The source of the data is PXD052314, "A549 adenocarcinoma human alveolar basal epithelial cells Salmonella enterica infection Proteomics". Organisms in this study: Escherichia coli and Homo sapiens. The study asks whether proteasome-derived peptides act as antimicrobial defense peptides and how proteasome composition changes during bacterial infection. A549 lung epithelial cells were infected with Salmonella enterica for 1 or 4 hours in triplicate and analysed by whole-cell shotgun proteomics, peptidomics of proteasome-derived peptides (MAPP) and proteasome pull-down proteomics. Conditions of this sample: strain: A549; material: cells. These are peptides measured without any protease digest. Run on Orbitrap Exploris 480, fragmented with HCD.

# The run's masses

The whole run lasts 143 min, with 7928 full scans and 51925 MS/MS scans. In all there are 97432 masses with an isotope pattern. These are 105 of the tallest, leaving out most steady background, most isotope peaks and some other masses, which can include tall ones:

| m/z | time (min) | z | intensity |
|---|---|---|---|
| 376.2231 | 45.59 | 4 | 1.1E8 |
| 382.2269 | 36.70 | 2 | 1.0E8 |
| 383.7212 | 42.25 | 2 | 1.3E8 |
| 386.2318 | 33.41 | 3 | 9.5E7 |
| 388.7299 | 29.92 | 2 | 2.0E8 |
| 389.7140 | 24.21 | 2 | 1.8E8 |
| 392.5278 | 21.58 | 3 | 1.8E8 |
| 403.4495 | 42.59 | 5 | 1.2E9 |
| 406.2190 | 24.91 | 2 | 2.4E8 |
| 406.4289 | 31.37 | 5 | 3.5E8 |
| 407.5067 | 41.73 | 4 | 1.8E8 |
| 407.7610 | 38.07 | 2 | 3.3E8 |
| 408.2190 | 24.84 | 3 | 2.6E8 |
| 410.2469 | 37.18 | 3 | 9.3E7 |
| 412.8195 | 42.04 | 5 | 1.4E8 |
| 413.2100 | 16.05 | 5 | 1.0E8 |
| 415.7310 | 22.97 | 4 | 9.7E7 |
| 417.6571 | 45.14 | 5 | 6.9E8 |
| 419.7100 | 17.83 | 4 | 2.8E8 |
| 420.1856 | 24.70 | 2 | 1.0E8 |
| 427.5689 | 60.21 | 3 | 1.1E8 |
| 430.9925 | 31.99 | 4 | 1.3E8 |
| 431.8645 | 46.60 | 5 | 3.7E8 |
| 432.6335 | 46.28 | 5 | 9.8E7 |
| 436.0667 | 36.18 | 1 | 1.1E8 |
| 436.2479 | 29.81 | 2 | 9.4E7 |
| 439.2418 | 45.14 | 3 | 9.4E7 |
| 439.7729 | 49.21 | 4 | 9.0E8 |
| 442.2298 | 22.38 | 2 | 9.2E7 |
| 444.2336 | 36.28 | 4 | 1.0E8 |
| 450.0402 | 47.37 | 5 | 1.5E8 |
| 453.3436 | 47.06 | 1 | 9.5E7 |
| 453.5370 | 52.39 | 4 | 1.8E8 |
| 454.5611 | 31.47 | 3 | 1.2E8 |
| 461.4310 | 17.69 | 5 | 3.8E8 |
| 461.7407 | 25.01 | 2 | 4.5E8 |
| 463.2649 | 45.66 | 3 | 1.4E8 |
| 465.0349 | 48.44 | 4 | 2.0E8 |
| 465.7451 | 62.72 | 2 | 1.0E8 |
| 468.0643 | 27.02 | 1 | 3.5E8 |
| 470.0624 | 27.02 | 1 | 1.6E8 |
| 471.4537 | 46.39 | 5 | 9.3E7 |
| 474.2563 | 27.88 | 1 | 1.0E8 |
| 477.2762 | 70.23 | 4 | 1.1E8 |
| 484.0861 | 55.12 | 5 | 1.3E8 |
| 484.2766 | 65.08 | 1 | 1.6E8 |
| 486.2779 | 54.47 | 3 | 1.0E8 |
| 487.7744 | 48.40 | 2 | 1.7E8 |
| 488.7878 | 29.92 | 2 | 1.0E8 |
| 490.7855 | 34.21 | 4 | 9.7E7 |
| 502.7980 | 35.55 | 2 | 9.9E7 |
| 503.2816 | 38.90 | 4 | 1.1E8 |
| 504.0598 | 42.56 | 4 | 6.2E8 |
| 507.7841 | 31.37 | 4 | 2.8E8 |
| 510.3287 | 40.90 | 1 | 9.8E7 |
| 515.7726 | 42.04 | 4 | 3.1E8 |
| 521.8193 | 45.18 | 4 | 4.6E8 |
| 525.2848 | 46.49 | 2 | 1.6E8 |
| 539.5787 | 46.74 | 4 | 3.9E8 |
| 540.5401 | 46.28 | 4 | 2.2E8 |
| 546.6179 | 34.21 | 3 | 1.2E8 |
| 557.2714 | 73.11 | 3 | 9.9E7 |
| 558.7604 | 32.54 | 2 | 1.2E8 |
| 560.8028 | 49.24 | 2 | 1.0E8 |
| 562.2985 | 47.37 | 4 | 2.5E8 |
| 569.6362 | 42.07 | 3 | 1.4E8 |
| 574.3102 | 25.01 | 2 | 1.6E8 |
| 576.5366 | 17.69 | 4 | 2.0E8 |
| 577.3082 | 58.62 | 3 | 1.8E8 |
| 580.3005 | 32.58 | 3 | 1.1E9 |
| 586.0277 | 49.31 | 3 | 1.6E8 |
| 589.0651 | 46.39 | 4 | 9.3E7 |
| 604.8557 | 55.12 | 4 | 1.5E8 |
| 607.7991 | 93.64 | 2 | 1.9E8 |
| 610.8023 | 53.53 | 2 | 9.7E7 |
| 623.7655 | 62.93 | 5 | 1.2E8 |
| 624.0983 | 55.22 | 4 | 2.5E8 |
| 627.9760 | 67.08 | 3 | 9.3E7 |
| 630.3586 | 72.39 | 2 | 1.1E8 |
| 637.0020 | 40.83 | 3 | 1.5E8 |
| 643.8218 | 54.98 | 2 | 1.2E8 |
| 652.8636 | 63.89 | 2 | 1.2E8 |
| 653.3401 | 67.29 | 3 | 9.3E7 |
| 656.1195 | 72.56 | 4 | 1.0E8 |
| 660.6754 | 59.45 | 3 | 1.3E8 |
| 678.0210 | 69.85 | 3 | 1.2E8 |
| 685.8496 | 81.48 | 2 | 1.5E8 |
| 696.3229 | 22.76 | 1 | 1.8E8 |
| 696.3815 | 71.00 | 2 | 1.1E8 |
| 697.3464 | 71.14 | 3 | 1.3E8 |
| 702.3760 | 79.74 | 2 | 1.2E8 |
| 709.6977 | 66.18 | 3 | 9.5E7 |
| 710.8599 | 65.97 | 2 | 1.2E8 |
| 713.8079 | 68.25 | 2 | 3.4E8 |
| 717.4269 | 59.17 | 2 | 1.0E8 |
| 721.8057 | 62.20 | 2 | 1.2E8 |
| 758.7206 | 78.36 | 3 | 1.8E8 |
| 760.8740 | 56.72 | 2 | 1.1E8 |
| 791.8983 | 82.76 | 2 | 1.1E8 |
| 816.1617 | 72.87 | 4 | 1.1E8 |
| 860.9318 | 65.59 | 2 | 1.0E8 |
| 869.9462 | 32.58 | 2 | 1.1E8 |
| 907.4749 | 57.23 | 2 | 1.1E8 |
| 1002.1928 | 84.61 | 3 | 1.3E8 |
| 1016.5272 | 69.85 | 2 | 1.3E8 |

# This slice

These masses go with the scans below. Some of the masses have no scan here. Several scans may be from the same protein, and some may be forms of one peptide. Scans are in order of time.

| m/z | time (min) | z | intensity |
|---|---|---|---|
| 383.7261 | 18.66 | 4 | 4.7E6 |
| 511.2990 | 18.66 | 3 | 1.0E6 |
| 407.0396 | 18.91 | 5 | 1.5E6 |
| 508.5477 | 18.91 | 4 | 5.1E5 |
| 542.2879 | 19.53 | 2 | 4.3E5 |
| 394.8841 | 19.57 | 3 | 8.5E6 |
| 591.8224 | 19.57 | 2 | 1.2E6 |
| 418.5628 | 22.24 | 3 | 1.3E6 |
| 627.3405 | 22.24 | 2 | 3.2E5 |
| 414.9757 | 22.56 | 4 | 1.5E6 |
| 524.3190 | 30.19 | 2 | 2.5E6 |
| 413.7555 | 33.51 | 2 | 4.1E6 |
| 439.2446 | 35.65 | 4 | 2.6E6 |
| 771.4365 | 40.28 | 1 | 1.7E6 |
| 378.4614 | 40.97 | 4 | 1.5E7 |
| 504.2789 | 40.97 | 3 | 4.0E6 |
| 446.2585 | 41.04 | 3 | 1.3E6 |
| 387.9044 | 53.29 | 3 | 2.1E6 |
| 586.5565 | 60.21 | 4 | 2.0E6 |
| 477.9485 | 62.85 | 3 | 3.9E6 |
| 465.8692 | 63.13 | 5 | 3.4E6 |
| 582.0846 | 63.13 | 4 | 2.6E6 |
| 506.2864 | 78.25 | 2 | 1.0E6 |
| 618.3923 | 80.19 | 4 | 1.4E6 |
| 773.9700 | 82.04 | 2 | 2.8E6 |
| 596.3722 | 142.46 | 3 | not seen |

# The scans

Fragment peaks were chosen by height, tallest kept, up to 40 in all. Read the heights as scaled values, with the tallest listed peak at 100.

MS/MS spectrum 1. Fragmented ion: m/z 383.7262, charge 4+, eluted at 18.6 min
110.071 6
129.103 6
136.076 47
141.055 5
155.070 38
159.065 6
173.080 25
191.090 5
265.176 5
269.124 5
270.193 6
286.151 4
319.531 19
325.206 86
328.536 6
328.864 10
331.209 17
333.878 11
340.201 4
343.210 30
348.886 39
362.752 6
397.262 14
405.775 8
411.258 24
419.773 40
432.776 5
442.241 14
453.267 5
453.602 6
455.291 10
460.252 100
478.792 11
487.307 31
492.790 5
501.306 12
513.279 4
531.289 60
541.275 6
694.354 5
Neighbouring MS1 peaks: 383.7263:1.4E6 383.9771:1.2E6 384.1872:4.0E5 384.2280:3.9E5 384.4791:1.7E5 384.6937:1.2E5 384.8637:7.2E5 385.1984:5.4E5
Peak identities:
  136.076 imm(Y)
  270.193 b(2)
  286.151 int(ER)
  331.209 y(3)
  362.752 b(6)^2
  411.258 b(7)-NH3^2
  419.773 b(7)^2
  442.241 y(4)-H2O
  453.267 b(11)^3
  453.602 b(11)^3 iso1
  460.252 y(4)
  492.790 b(8)-NH3^2
  501.306 b(8)^2
  513.279 y(5)-H2O
  531.289 y(5)
  694.354 y(6)
Leading candidate: RLLRKGNYAERVG
Confidence: near certain, 99%
Protein: Histone H2A type 2-A (H2AC18, Q6FI13) (or a close relative)

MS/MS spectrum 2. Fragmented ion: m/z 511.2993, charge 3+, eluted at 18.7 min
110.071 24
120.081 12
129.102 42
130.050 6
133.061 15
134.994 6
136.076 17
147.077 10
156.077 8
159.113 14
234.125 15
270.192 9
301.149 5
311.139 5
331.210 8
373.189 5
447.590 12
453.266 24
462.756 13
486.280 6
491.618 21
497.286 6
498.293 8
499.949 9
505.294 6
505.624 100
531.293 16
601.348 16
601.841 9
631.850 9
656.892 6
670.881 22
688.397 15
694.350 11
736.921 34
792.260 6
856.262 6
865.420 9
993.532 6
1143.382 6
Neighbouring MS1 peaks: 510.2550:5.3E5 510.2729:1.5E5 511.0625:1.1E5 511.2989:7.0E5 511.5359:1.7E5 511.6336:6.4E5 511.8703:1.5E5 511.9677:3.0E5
The same neutral mass as scan 1, at another charge and at about the same time. Shared peaks include that scan's b(2), y(3), y(5) and y(6).
Peak identities:
  136.076 imm(Y)
  270.192 b(2)
  331.210 y(3)
  505.294 p-H2O^3
  505.624 p-NH3^3
  531.293 y(5)
  601.348 b(10)^2
  631.850 y(11)^2
  670.881 b(11)-NH3^2
  688.397 y(12)^2
  694.350 y(6)
  865.420 y(8)
Leading candidate: RLLRKGNYAERVG
Confidence: near certain, 99%
Protein: Histone H2A type 2-A (H2AC18, Q6FI13) (or a close relative)

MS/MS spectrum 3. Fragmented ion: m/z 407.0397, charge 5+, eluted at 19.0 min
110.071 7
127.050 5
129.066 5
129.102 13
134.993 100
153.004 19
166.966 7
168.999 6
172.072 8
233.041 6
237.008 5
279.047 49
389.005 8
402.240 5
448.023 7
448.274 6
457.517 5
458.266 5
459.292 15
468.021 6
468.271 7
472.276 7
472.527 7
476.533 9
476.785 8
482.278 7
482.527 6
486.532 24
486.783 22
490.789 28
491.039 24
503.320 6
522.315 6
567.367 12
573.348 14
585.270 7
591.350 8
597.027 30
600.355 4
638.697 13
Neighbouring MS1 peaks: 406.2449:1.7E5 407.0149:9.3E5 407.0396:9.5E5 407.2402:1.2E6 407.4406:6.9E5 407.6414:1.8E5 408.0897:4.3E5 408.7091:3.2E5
Peak identities:
  110.071 imm(H)
  129.066 b(2)
  459.292 y(11)^3
  503.320 y(8)^2
  522.315 y(4)
  567.367 y(9)^2
  573.348 y(14)^3
  597.027 y(15)^3
Leading candidate: AGNAARDNKKTRIIPRHL
Confidence: very likely, 90%
Protein: Histone H2A type 2-A (H2AC18, Q6FI13) (or a close relative)

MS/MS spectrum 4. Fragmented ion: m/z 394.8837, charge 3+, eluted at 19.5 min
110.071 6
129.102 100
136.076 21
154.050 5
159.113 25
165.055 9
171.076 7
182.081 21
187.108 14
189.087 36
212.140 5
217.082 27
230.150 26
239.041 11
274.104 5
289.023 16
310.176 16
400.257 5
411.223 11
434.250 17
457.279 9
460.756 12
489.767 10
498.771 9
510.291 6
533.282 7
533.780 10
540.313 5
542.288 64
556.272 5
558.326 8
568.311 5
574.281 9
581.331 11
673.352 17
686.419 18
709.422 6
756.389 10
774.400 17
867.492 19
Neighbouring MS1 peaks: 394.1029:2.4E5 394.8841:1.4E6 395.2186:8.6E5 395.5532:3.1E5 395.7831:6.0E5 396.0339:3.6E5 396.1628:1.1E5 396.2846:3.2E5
Peak identities:
  136.076 imm(Y)
  159.113 a(2)
  182.081 y(1)
  187.108 b(2)
  189.087 int(SE-CO)
  212.140 int(TK-H2O)
  217.082 int(SE)
  230.150 int(TK)
  274.104 int(SEG)
  310.176 y(2)
  400.257 int(TKAV)
  411.223 y(3)
  434.250 y(8)^2
  489.767 y(9)-H2O^2
  498.771 y(9)^2
  510.291 y(4)
  533.282 y(10)-H2O^2
  533.780 y(10)-NH3^2
  542.288 y(10)^2
  581.331 y(5)
  673.352 b(7)
  709.422 y(6)
  867.492 y(8)
Leading candidate: VSEGTKAVTKY
Confidence: near certain, 99%
Protein: Histone H2B type 1-D (H2BC5, P58876) (or a close relative)

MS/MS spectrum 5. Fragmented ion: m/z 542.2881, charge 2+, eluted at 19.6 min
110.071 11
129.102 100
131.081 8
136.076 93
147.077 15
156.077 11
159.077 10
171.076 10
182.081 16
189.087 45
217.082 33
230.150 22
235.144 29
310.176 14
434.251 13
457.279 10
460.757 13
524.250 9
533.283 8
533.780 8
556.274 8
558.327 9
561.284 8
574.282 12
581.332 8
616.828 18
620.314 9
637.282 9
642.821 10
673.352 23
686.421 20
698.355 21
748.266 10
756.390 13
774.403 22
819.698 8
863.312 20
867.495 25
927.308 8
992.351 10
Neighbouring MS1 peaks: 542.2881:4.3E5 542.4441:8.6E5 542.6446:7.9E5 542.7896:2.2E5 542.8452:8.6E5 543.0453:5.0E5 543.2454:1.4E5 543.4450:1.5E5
Compared with scan 4, this peptide measures about 99.07 Da lighter. The peaks in common include that scan's y(1), y(2), y(5), y(8) and y(8)^2. Moved by the same mass: that scan's b(7) to 574.282 (b(6) here).
Peak identities:
  131.081 int(GT-CO)
  136.076 imm(Y)
  159.077 int(GT)
  182.081 y(1)
  189.087 a(2)
  217.082 b(2)
  230.150 int(TK)
  310.176 y(2)
  434.251 y(8)^2
  533.283 p-H2O^2
  533.780 p-H2O^2 iso1
  556.274 b(6)-H2O
  574.282 b(6)
  581.332 y(5)
  673.352 b(7)
  756.390 b(8)-H2O
  774.403 b(8)
  867.495 y(8)
Leading candidate: SEGTKAVTKY
Confidence: near certain, 99%
Protein: Histone H2B type 1-D (H2BC5, P58876) (or a close relative)

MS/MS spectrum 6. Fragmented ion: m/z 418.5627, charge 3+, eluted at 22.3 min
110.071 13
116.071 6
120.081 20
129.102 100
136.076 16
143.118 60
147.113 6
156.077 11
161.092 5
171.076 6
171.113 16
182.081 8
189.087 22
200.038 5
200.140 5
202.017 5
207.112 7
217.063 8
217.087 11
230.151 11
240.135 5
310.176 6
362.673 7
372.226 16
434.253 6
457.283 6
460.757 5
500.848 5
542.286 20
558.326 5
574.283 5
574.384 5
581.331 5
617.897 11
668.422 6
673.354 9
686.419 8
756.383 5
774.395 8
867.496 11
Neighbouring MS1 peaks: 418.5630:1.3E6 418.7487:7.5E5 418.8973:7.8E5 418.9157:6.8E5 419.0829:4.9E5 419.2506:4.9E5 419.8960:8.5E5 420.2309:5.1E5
Compared with scan 4, the neutral mass is about 71.04 Da heavier. Shared peaks include scan 4's y(1), y(2), y(5), y(8), y(8)^2 and y(10)^2.
Peak identities:
  136.076 imm(Y)
  143.118 a(2)
  171.113 b(2)
  182.081 y(1)
  230.151 a(3)
  240.135 b(3)-H2O
  310.176 y(2)
  434.253 y(8)^2
  542.286 y(10)^2
  581.331 y(5)
  673.354 b(7)
  867.496 y(8)
Leading candidate: AVSEGTKAVTKY
Confidence: very likely, 90%
Protein: Histone H2B type 1-D (H2BC5, P58876) (or a close relative)

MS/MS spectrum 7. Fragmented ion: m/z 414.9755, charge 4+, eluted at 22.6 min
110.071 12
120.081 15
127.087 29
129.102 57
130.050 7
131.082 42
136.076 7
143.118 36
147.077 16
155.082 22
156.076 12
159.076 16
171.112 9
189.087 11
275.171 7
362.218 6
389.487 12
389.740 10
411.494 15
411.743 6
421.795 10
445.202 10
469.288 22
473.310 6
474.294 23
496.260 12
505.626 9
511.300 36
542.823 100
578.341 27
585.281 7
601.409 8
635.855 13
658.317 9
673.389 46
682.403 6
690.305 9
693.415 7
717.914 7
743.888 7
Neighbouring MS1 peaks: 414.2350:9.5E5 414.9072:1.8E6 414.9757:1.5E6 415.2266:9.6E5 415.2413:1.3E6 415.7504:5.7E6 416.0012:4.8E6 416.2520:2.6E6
Compared with scan 6, this peptide measures about 403.21 Da heavier. Recurring here: scan 6's b(2). Moved by the same mass, divided by the ion's charge: scan 6's y(1) to 585.281 (y(5) here), y(8)^2 to 635.855 (y(12)^2 here), y(10)^2 to 743.888 (y(14)^2 here).
Peak identities:
  129.102 y(1)-H2O
  136.076 imm(Y)
  143.118 a(2)
  171.112 b(2)
  496.260 y(14)^3
  585.281 y(5)
  635.855 y(12)^2
  743.888 y(14)^2
Leading candidate: AVSEGTKAVTKYTSSK
Confidence: toss-up, 60%
Protein: Histone H2B type 1-D (H2BC5, P58876) (or a close relative), if the peptide is right

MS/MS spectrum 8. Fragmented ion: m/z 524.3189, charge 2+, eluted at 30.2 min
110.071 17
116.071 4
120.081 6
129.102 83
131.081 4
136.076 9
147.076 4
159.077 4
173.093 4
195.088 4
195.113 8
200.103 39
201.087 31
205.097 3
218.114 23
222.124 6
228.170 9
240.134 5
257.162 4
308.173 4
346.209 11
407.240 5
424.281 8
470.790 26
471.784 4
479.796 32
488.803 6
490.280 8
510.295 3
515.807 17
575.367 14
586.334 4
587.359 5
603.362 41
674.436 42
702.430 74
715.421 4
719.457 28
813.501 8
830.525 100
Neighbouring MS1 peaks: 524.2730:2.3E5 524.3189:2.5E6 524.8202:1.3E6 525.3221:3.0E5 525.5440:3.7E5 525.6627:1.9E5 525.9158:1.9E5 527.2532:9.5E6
Peak identities:
  136.076 imm(Y)
  200.103 y(2)-H2O
  201.087 y(2)-NH3
  218.114 y(2)
  228.170 int(VK)
  257.162 int(KQ)
  346.209 y(3)
  470.790 b(8)-H2O^2
  479.796 b(8)^2
  490.280 b(4)
  515.807 p-NH3^2
  575.367 a(5)
  586.334 b(5)-NH3
  603.362 b(5)
  674.436 a(6)
  702.430 b(6)
  813.501 b(7)-NH3
  830.525 b(7)
Leading candidate: RYIGIVKQA
Confidence: very likely, 90%

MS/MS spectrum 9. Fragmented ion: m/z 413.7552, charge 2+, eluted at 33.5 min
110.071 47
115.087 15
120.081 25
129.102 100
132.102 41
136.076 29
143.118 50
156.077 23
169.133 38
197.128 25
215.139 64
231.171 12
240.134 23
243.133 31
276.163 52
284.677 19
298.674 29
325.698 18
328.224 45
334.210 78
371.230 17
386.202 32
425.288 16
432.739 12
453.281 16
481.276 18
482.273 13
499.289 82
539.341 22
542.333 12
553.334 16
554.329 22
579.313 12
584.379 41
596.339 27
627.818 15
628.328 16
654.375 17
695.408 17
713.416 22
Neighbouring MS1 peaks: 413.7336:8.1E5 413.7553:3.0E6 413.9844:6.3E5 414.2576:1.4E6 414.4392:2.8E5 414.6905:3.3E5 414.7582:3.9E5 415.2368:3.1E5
Peak identities:
  132.102 y(1)
  215.139 a(2)
  231.171 y(2)
  243.133 b(2)
  298.674 b(5)^2
  328.224 y(3)
  371.230 b(3)
  386.202 int(EKQ)
  453.281 int(KQPV)
  481.276 b(4)-H2O
  499.289 b(4)
  579.313 b(5)-NH3
  584.379 y(5)
  596.339 b(5)
  695.408 b(6)
  713.416 y(6)
Leading candidate: LEKQPVL
Confidence: very likely, 90%

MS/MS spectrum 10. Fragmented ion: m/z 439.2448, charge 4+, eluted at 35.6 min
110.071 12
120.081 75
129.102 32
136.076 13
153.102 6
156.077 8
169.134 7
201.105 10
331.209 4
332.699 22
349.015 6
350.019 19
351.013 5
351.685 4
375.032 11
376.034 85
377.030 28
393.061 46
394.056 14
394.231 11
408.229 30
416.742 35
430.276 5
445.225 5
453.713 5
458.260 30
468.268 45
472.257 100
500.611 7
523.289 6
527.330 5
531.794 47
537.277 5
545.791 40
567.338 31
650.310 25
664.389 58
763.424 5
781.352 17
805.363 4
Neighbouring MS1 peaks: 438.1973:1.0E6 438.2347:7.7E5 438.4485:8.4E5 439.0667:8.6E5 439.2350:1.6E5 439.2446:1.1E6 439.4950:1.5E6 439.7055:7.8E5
Peak identities:
  110.071 imm(H)
  120.081 imm(F)
  156.077 y(1)
  332.699 y(6)^2
  351.685 b(7)^2
  408.229 b(8)^2
  468.268 y(4)
  472.257 b(9)^2
  500.611 b(14)^3
  537.277 b(10)-NH3^2
  545.791 b(10)^2
  567.338 y(5)
  664.389 y(6)
Leading candidate: SRSSRAGLQFPVGRVH
Confidence: near certain, 99%
Protein: Histone H2A type 2-A (H2AC18, Q6FI13) (or a close relative)

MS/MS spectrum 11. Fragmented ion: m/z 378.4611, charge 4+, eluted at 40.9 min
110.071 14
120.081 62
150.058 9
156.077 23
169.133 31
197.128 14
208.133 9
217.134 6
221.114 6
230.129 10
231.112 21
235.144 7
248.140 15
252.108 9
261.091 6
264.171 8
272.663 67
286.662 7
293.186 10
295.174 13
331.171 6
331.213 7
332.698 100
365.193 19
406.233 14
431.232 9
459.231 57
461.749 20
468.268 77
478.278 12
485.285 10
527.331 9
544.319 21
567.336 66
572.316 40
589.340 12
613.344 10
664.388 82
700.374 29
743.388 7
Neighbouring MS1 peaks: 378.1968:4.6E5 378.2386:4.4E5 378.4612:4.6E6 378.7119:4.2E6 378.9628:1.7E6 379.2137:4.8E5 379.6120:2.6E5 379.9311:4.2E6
Relative to scan 10, this peptide measures about 243.13 Da lighter. Shared peaks include scan 10's y(1), y(4), y(5), y(6) and y(6)^2. Shifted by that mass, divided by the ion's charge: that scan's b(8)^2 to 286.662 (b(6)^2 here).
Peak identities:
  110.071 imm(H)
  120.081 imm(F)
  156.077 y(1)
  169.133 int(PV-CO)
  197.128 int(PV)
  221.114 b(5)-H2O^2
  286.662 b(6)^2
  331.171 b(3)
  332.698 y(6)^2
  406.233 y(7)^2
  459.231 b(5)
  461.749 y(8)-NH3^2
  468.268 y(4)
  544.319 a(6)
  567.336 y(5)
  572.316 b(6)
  664.388 y(6)
  700.374 b(7)
Leading candidate: SSRAGLQFPVGRVH
Confidence: near certain, 99%
Protein: Histone H2A type 2-A (H2AC18, Q6FI13) (or a close relative)

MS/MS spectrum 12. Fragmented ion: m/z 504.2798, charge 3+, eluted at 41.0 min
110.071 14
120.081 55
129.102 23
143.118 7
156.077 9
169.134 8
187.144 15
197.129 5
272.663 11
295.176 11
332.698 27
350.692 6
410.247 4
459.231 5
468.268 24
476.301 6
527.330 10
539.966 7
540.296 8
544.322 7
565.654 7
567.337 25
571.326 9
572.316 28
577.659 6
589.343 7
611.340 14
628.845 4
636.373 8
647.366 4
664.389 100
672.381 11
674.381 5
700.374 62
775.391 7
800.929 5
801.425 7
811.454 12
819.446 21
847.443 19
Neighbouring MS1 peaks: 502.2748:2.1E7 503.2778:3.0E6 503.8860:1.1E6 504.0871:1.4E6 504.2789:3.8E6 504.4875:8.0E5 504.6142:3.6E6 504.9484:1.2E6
The same neutral mass as scan 11, in a different charge state and at about the same time. Shared peaks include scan 11's b(5), b(6), b(7), y(1), y(4), y(5), y(6) and y(6)^2.
Peak identities:
  110.071 imm(H)
  120.081 imm(F)
  156.077 y(1)
  169.134 int(PV-CO)
  197.129 int(PV)
  332.698 y(6)^2
  350.692 b(7)^2
  459.231 b(5)
  468.268 y(4)
  544.322 a(6)
  567.337 y(5)
  572.316 b(6)
  628.845 b(12)^2
  647.366 y(6)-NH3
  664.389 y(6)
  672.381 a(7)
  700.374 b(7)
  811.454 y(7)
  819.446 a(8)
  847.443 b(8)
Leading candidate: SSRAGLQFPVGRVH
Confidence: near certain, 99%
Protein: Histone H2A type 2-A (H2AC18, Q6FI13) (or a close relative)

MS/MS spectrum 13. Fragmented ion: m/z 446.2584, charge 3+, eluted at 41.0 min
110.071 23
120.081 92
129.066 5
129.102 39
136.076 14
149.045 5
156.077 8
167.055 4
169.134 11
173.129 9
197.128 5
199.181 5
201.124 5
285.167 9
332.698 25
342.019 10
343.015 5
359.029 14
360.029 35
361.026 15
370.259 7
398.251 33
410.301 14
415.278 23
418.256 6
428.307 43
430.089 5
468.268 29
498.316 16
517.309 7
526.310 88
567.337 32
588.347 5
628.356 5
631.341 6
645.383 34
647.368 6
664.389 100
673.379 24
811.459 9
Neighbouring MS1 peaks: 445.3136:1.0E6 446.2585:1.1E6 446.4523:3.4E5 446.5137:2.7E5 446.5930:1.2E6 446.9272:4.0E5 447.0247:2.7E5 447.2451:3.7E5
Against scan 11, the neutral mass is about 174.06 Da lighter. Recurring here: scan 11's y(1), y(4), y(5), y(6) and y(6)^2. Moved by the same mass: scan 11's b(5) to 285.167 (b(3) here), b(6) to 398.251 (b(4) here), b(7) to 526.310 (b(5) here).
Peak identities:
  110.071 imm(H)
  120.081 imm(F)
  129.066 int(AG)
  156.077 y(1)
  169.134 int(PV-CO)
  197.128 int(PV)
  285.167 b(3)
  332.698 y(6)^2
  370.259 a(4)
  398.251 b(4)
  468.268 y(4)
  498.316 a(5)
  526.310 b(5)
  567.337 y(5)
  645.383 a(6)
  647.368 y(6)-NH3
  664.389 y(6)
  673.379 b(6)
  811.459 y(7)
Leading candidate: RAGLQFPVGRVH
Confidence: near certain, 99%
Protein: Histone H2A type 2-A (H2AC18, Q6FI13) (or a close relative)

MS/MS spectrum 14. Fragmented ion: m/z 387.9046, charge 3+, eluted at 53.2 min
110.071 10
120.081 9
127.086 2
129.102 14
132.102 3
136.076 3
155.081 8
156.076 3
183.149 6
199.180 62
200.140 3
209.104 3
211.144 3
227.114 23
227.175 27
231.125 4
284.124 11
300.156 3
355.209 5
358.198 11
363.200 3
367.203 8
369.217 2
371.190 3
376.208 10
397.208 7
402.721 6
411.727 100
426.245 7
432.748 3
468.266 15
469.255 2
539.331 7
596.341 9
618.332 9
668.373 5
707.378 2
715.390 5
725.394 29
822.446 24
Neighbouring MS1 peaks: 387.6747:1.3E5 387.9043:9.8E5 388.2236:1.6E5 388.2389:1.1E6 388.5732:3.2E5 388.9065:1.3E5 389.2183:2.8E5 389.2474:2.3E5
Peak identities:
  110.071 imm(H)
  127.086 int(PG-CO)
  155.081 int(PG)
  183.149 int(LP-CO)
  199.180 a(2)
  200.140 int(AK)
  209.104 y(2)-H2O
  211.144 int(LP)
  227.114 y(2)
  227.175 b(2)
  284.124 int(PGE)
  300.156 int(GEL)
  355.209 y(3)
  363.200 y(7)^2
  371.190 int(GELA)
  397.208 int(LPGE)
  402.721 y(8)-H2O^2
  411.727 y(8)^2
  426.245 y(4)
  468.266 y(9)^2
  539.331 y(5)
  596.341 int(PGELAK)
  668.373 y(6)
  707.378 y(7)-H2O
  725.394 y(7)
  822.446 y(8)
Leading candidate: LLLPGELAKHA
Confidence: near certain, 99%
Protein: Histone H2B type 1-D (H2BC5, P58876) (or a close relative)

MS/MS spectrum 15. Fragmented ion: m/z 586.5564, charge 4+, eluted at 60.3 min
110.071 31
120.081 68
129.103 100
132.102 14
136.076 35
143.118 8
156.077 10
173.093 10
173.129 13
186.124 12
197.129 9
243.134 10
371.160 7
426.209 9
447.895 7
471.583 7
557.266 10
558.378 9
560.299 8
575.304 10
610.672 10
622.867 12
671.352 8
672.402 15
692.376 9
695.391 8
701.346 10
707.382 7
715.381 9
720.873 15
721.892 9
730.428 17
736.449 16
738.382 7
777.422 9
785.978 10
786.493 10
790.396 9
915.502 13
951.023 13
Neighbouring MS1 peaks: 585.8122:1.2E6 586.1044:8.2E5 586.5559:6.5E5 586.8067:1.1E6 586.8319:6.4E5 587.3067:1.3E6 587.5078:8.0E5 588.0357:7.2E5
Peak identities:
  110.071 imm(H)
  120.081 imm(F)
  132.102 y(1)
  243.134 y(2)-H2O
  447.895 b(12)^3
  575.304 y(5)
  720.873 b(13)^2
  721.892 y(12)^2
  777.422 b(14)^2
  790.396 y(7)
Leading candidate: SGGRDLDSLHRFVLSQAKDEL
Confidence: very likely, 90%
Protein: Thioredoxin domain-containing protein 5 (TXNDC5, Q8NBS9)

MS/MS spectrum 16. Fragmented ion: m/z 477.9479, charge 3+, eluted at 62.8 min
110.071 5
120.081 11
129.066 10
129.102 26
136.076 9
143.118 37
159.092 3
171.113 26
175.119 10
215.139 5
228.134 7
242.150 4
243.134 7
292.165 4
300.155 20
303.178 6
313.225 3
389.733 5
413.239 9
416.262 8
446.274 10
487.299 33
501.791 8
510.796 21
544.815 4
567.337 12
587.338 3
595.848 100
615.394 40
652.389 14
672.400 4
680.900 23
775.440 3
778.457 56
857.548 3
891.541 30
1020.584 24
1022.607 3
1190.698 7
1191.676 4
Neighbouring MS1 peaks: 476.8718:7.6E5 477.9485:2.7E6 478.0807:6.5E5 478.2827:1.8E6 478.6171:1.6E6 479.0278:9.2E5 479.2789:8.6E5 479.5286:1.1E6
Peak identities:
  129.066 b(2)
  136.076 imm(Y)
  143.118 int(GI-CO)
  171.113 int(GI)
  175.119 y(1)
  215.139 int(LE-CO)
  228.134 int(GIG)
  242.150 b(3)
  243.134 int(LE)
  292.165 int(YK)
  300.155 int(GLE)
  303.178 y(2)
  313.225 int(KAI)
  389.733 y(6)^2
  413.239 int(IGLE)
  416.262 y(3)
  446.274 y(7)^2
  487.299 y(4)
  501.791 y(8)-H2O^2
  510.796 y(8)^2
  567.337 y(9)^2
  587.338 y(10)-NH3^2
  595.848 y(10)^2
  615.394 y(5)
  652.389 y(11)^2
  680.900 y(12)^2
  778.457 y(6)
  891.541 y(7)
  1020.584 y(8)
  1190.698 y(10)
Leading candidate: AGIGLELYKAIQR
Confidence: near certain, 99%
Protein: Retinoid-inducible serine carboxypeptidase (SCPEP1, Q9HB40)

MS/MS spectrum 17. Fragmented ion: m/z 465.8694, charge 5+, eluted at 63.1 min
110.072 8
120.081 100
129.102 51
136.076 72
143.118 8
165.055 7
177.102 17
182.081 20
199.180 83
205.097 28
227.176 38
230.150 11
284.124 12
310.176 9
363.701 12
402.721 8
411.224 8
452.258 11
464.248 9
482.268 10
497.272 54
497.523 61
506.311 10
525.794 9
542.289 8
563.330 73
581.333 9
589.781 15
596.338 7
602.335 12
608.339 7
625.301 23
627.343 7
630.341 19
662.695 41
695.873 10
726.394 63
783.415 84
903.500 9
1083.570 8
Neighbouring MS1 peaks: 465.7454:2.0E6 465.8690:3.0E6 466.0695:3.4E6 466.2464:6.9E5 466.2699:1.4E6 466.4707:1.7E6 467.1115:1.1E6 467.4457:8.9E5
Relative to scan 6, this peptide measures about 1071.64 Da heavier. Shared peaks include scan 6's y(1), y(2), y(5) and y(10)^2.
Peak identities:
  110.072 imm(H)
  136.076 imm(Y)
  182.081 y(1)
  199.180 a(2)
  227.176 b(2)
  284.124 int(PGE)
  310.176 y(2)
  411.224 y(3)
  464.248 y(13)^3
  542.289 y(10)^2
  581.333 y(5)
  596.338 int(PGELAK)
  627.343 y(12)^2
  630.341 y(18)^3
  662.695 y(19)^3
  695.873 y(13)^2
  1083.570 y(10)
Leading candidate: LLLPGELAKHAVSEGTKAVTKY
Confidence: very likely, 90%
Protein: Histone H2B type 1-D (H2BC5, P58876) (or a close relative)
Likely interfering peptide: FGYGARLF (2+, m/z 465.75): b(2) 205.097, y(4) 506.311, y(5) 563.330, y(6) 726.394, y(7) 783.415

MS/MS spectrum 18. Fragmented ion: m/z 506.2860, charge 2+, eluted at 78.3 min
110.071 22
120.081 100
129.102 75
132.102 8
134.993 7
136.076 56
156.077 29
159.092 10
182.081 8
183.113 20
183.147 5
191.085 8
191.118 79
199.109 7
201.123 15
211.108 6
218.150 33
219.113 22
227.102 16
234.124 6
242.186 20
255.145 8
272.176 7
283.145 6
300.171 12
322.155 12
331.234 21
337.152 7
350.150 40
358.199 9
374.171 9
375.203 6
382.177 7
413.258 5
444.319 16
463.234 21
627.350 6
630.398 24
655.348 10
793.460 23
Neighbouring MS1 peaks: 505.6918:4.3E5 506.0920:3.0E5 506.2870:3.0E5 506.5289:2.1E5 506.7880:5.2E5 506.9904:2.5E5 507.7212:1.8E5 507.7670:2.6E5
Peak identities:
  120.081 imm(F)
  136.076 imm(Y)
  159.092 imm(W)
  191.118 a(2)
  201.123 y(2)-NH3
  218.150 y(2)
  219.113 b(2)
  242.186 int(LK)
  272.176 int(WI-CO)
  300.171 int(WI)
  322.155 int(YW-CO)
  331.234 y(3)
  350.150 int(YW)
  382.177 b(3)
  413.258 int(WIL)
  444.319 y(4)
  463.234 int(YWI)
  630.398 y(5)
  793.460 y(6)
Leading candidate: AFYWILKA
Confidence: near certain, 99%
Protein: Retinoid-inducible serine carboxypeptidase (SCPEP1, Q9HB40)

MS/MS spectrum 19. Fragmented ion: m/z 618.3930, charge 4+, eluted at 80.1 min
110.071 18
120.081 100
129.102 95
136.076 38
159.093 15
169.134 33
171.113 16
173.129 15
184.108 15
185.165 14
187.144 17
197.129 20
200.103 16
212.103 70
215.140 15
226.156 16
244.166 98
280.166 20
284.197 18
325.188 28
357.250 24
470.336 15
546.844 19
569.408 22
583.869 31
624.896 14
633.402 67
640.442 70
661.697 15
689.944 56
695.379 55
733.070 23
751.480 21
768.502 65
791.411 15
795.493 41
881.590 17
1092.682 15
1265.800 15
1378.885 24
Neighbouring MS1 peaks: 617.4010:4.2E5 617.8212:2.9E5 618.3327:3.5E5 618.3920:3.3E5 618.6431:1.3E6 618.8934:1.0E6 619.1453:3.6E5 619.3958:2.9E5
Peak identities:
  129.102 y(1)-H2O
  169.134 b(3)-H2O^2
  171.113 int(LG)
  184.108 int(PN-CO)
  187.144 int(TI-CO)
  197.129 int(TI-H2O)
  200.103 int(AQ)
  212.103 int(PN)
  215.140 int(TI)
  226.156 y(2)-H2O
  244.166 y(2)
  284.197 int(LLG)
  325.188 int(LPN)
  357.250 y(3)
  470.336 y(4)
  546.844 y(10)^2
  569.408 y(5)
  583.869 b(12)^2
  624.896 b(13)-NH3^2
  633.402 b(13)^2
  640.442 y(6)
  689.944 b(14)^2
  751.480 y(7)-NH3
  768.502 y(7)
  795.493 b(16)^2
  881.590 y(8)
  1092.682 y(10)
  1265.800 b(13)
  1378.885 b(14)
Leading candidate: KLLGKVTIAQGGVLPNIQAVLLPK
Confidence: very likely, 90%
Protein: Histone H2A type 2-A (H2AC18, Q6FI13) (or a close relative)

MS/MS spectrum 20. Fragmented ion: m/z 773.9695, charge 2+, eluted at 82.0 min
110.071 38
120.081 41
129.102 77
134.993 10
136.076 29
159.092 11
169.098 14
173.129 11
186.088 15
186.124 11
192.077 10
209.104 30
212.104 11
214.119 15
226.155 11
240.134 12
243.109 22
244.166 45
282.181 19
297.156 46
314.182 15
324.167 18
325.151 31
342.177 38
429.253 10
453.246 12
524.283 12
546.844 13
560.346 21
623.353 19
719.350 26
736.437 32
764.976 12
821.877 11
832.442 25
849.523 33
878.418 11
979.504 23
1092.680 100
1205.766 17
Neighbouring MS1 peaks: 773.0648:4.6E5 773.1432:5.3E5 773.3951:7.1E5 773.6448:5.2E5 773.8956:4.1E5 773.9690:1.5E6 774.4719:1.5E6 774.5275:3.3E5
Against scan 19, the neutral mass is about 923.62 Da lighter. Shared peaks include scan 19's y(2), y(10) and y(10)^2. Shifted by that mass: that scan's b(13) to 342.177 (b(4) here).
Peak identities:
  129.102 y(1)-H2O
  186.088 b(2)
  214.119 int(GGV)
  226.155 y(2)-H2O
  243.109 b(3)
  244.166 y(2)
  314.182 a(4)
  324.167 b(4)-H2O
  325.151 b(4)-NH3
  342.177 b(4)
  453.246 int(PNIQ)
  524.283 int(PNIQA)
  546.844 y(10)^2
  623.353 int(PNIQAV)
  1092.680 y(10)
  1205.766 y(11)
Leading candidate: QGGVLPNIQAVLLPK
Confidence: very likely, 90%
Protein: Histone H2A type 2-A (H2AC18, Q6FI13) (or a close relative)

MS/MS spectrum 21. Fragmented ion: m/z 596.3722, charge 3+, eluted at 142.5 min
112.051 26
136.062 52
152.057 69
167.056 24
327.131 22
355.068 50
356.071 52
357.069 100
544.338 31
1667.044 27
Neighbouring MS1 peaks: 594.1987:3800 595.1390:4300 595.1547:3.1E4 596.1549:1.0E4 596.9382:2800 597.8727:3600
Peak identities:
  544.338 y(5)
Leading candidate: KNSFKKILQRALKNV
Confidence: toss-up, 45%
Protein: Centromere protein N (CENPN, Q96H22), if the peptide is right

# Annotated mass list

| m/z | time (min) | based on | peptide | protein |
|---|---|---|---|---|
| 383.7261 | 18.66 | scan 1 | RLLRKGNYAERVG | H2AC18 (or a close relative) |
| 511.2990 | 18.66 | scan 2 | RLLRKGNYAERVG | H2AC18 (or a close relative) |
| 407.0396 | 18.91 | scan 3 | AGNAARDNKKTRIIPRHL | H2AC18 (or a close relative) |
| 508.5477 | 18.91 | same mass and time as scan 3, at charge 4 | AGNAARDNKKTRIIPRHL | H2AC18 (or a close relative) |
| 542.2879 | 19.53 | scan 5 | SEGTKAVTKY | H2BC5 (or a close relative) |
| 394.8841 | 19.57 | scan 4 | VSEGTKAVTKY | H2BC5 (or a close relative) |
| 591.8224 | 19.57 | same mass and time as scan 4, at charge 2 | VSEGTKAVTKY | H2BC5 (or a close relative) |
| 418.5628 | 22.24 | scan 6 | AVSEGTKAVTKY | H2BC5 (or a close relative) |
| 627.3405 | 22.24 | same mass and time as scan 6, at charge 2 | AVSEGTKAVTKY | H2BC5 (or a close relative) |
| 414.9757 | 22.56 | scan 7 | AVSEGTKAVTKYTSSK (uncertain) | H2BC5 (or a close relative), if the peptide is right |
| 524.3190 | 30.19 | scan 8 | RYIGIVKQA | - |
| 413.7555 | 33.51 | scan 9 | LEKQPVL | - |
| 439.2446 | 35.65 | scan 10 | SRSSRAGLQFPVGRVH | H2AC18 (or a close relative) |
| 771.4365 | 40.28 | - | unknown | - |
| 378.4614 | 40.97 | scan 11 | SSRAGLQFPVGRVH | H2AC18 (or a close relative) |
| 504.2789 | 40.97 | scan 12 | SSRAGLQFPVGRVH | H2AC18 (or a close relative) |
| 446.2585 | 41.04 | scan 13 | RAGLQFPVGRVH | H2AC18 (or a close relative) |
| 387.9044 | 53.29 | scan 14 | LLLPGELAKHA | H2BC5 (or a close relative) |
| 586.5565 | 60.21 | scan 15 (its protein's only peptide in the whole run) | SGGRDLDSLHRFVLSQAKDEL | TXNDC5 (rests on one peptide) |
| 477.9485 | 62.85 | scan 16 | AGIGLELYKAIQR | SCPEP1 |
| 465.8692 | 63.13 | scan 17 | LLLPGELAKHAVSEGTKAVTKY | H2BC5 (or a close relative) |
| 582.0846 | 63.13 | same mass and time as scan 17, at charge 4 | LLLPGELAKHAVSEGTKAVTKY | H2BC5 (or a close relative) |
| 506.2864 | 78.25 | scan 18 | AFYWILKA | SCPEP1 |
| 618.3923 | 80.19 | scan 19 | KLLGKVTIAQGGVLPNIQAVLLPK | H2AC18 (or a close relative) |
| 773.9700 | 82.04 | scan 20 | QGGVLPNIQAVLLPK | H2AC18 (or a close relative) |
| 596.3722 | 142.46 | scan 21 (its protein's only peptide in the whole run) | KNSFKKILQRALKNV (only a guess) | CENPN, if the peptide is right (rests on one peptide) |

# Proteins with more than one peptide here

- Scans 1, 2, 3, 10, 11, 12, 13, 19 and 20: 7 peptides of Histone H2A type 2-A (H2AC18, Q6FI13). These scans cover residues 17-45, 67-84 and 96-119 of its 130 residues. Each could also come from a close relative.
- Scans 4, 5, 6, 14 and 17: 5 peptides of Histone H2B type 1-D (H2BC5, P58876). These scans cover residues 101-122 of its 126 residues. Each could also come from a close relative. Scan 7 may belong here too.
- Scans 16 and 18: 2 peptides of Retinoid-inducible serine carboxypeptidase (SCPEP1, Q9HB40). These scans cover residues 174-186 and 422-429 of its 452 residues.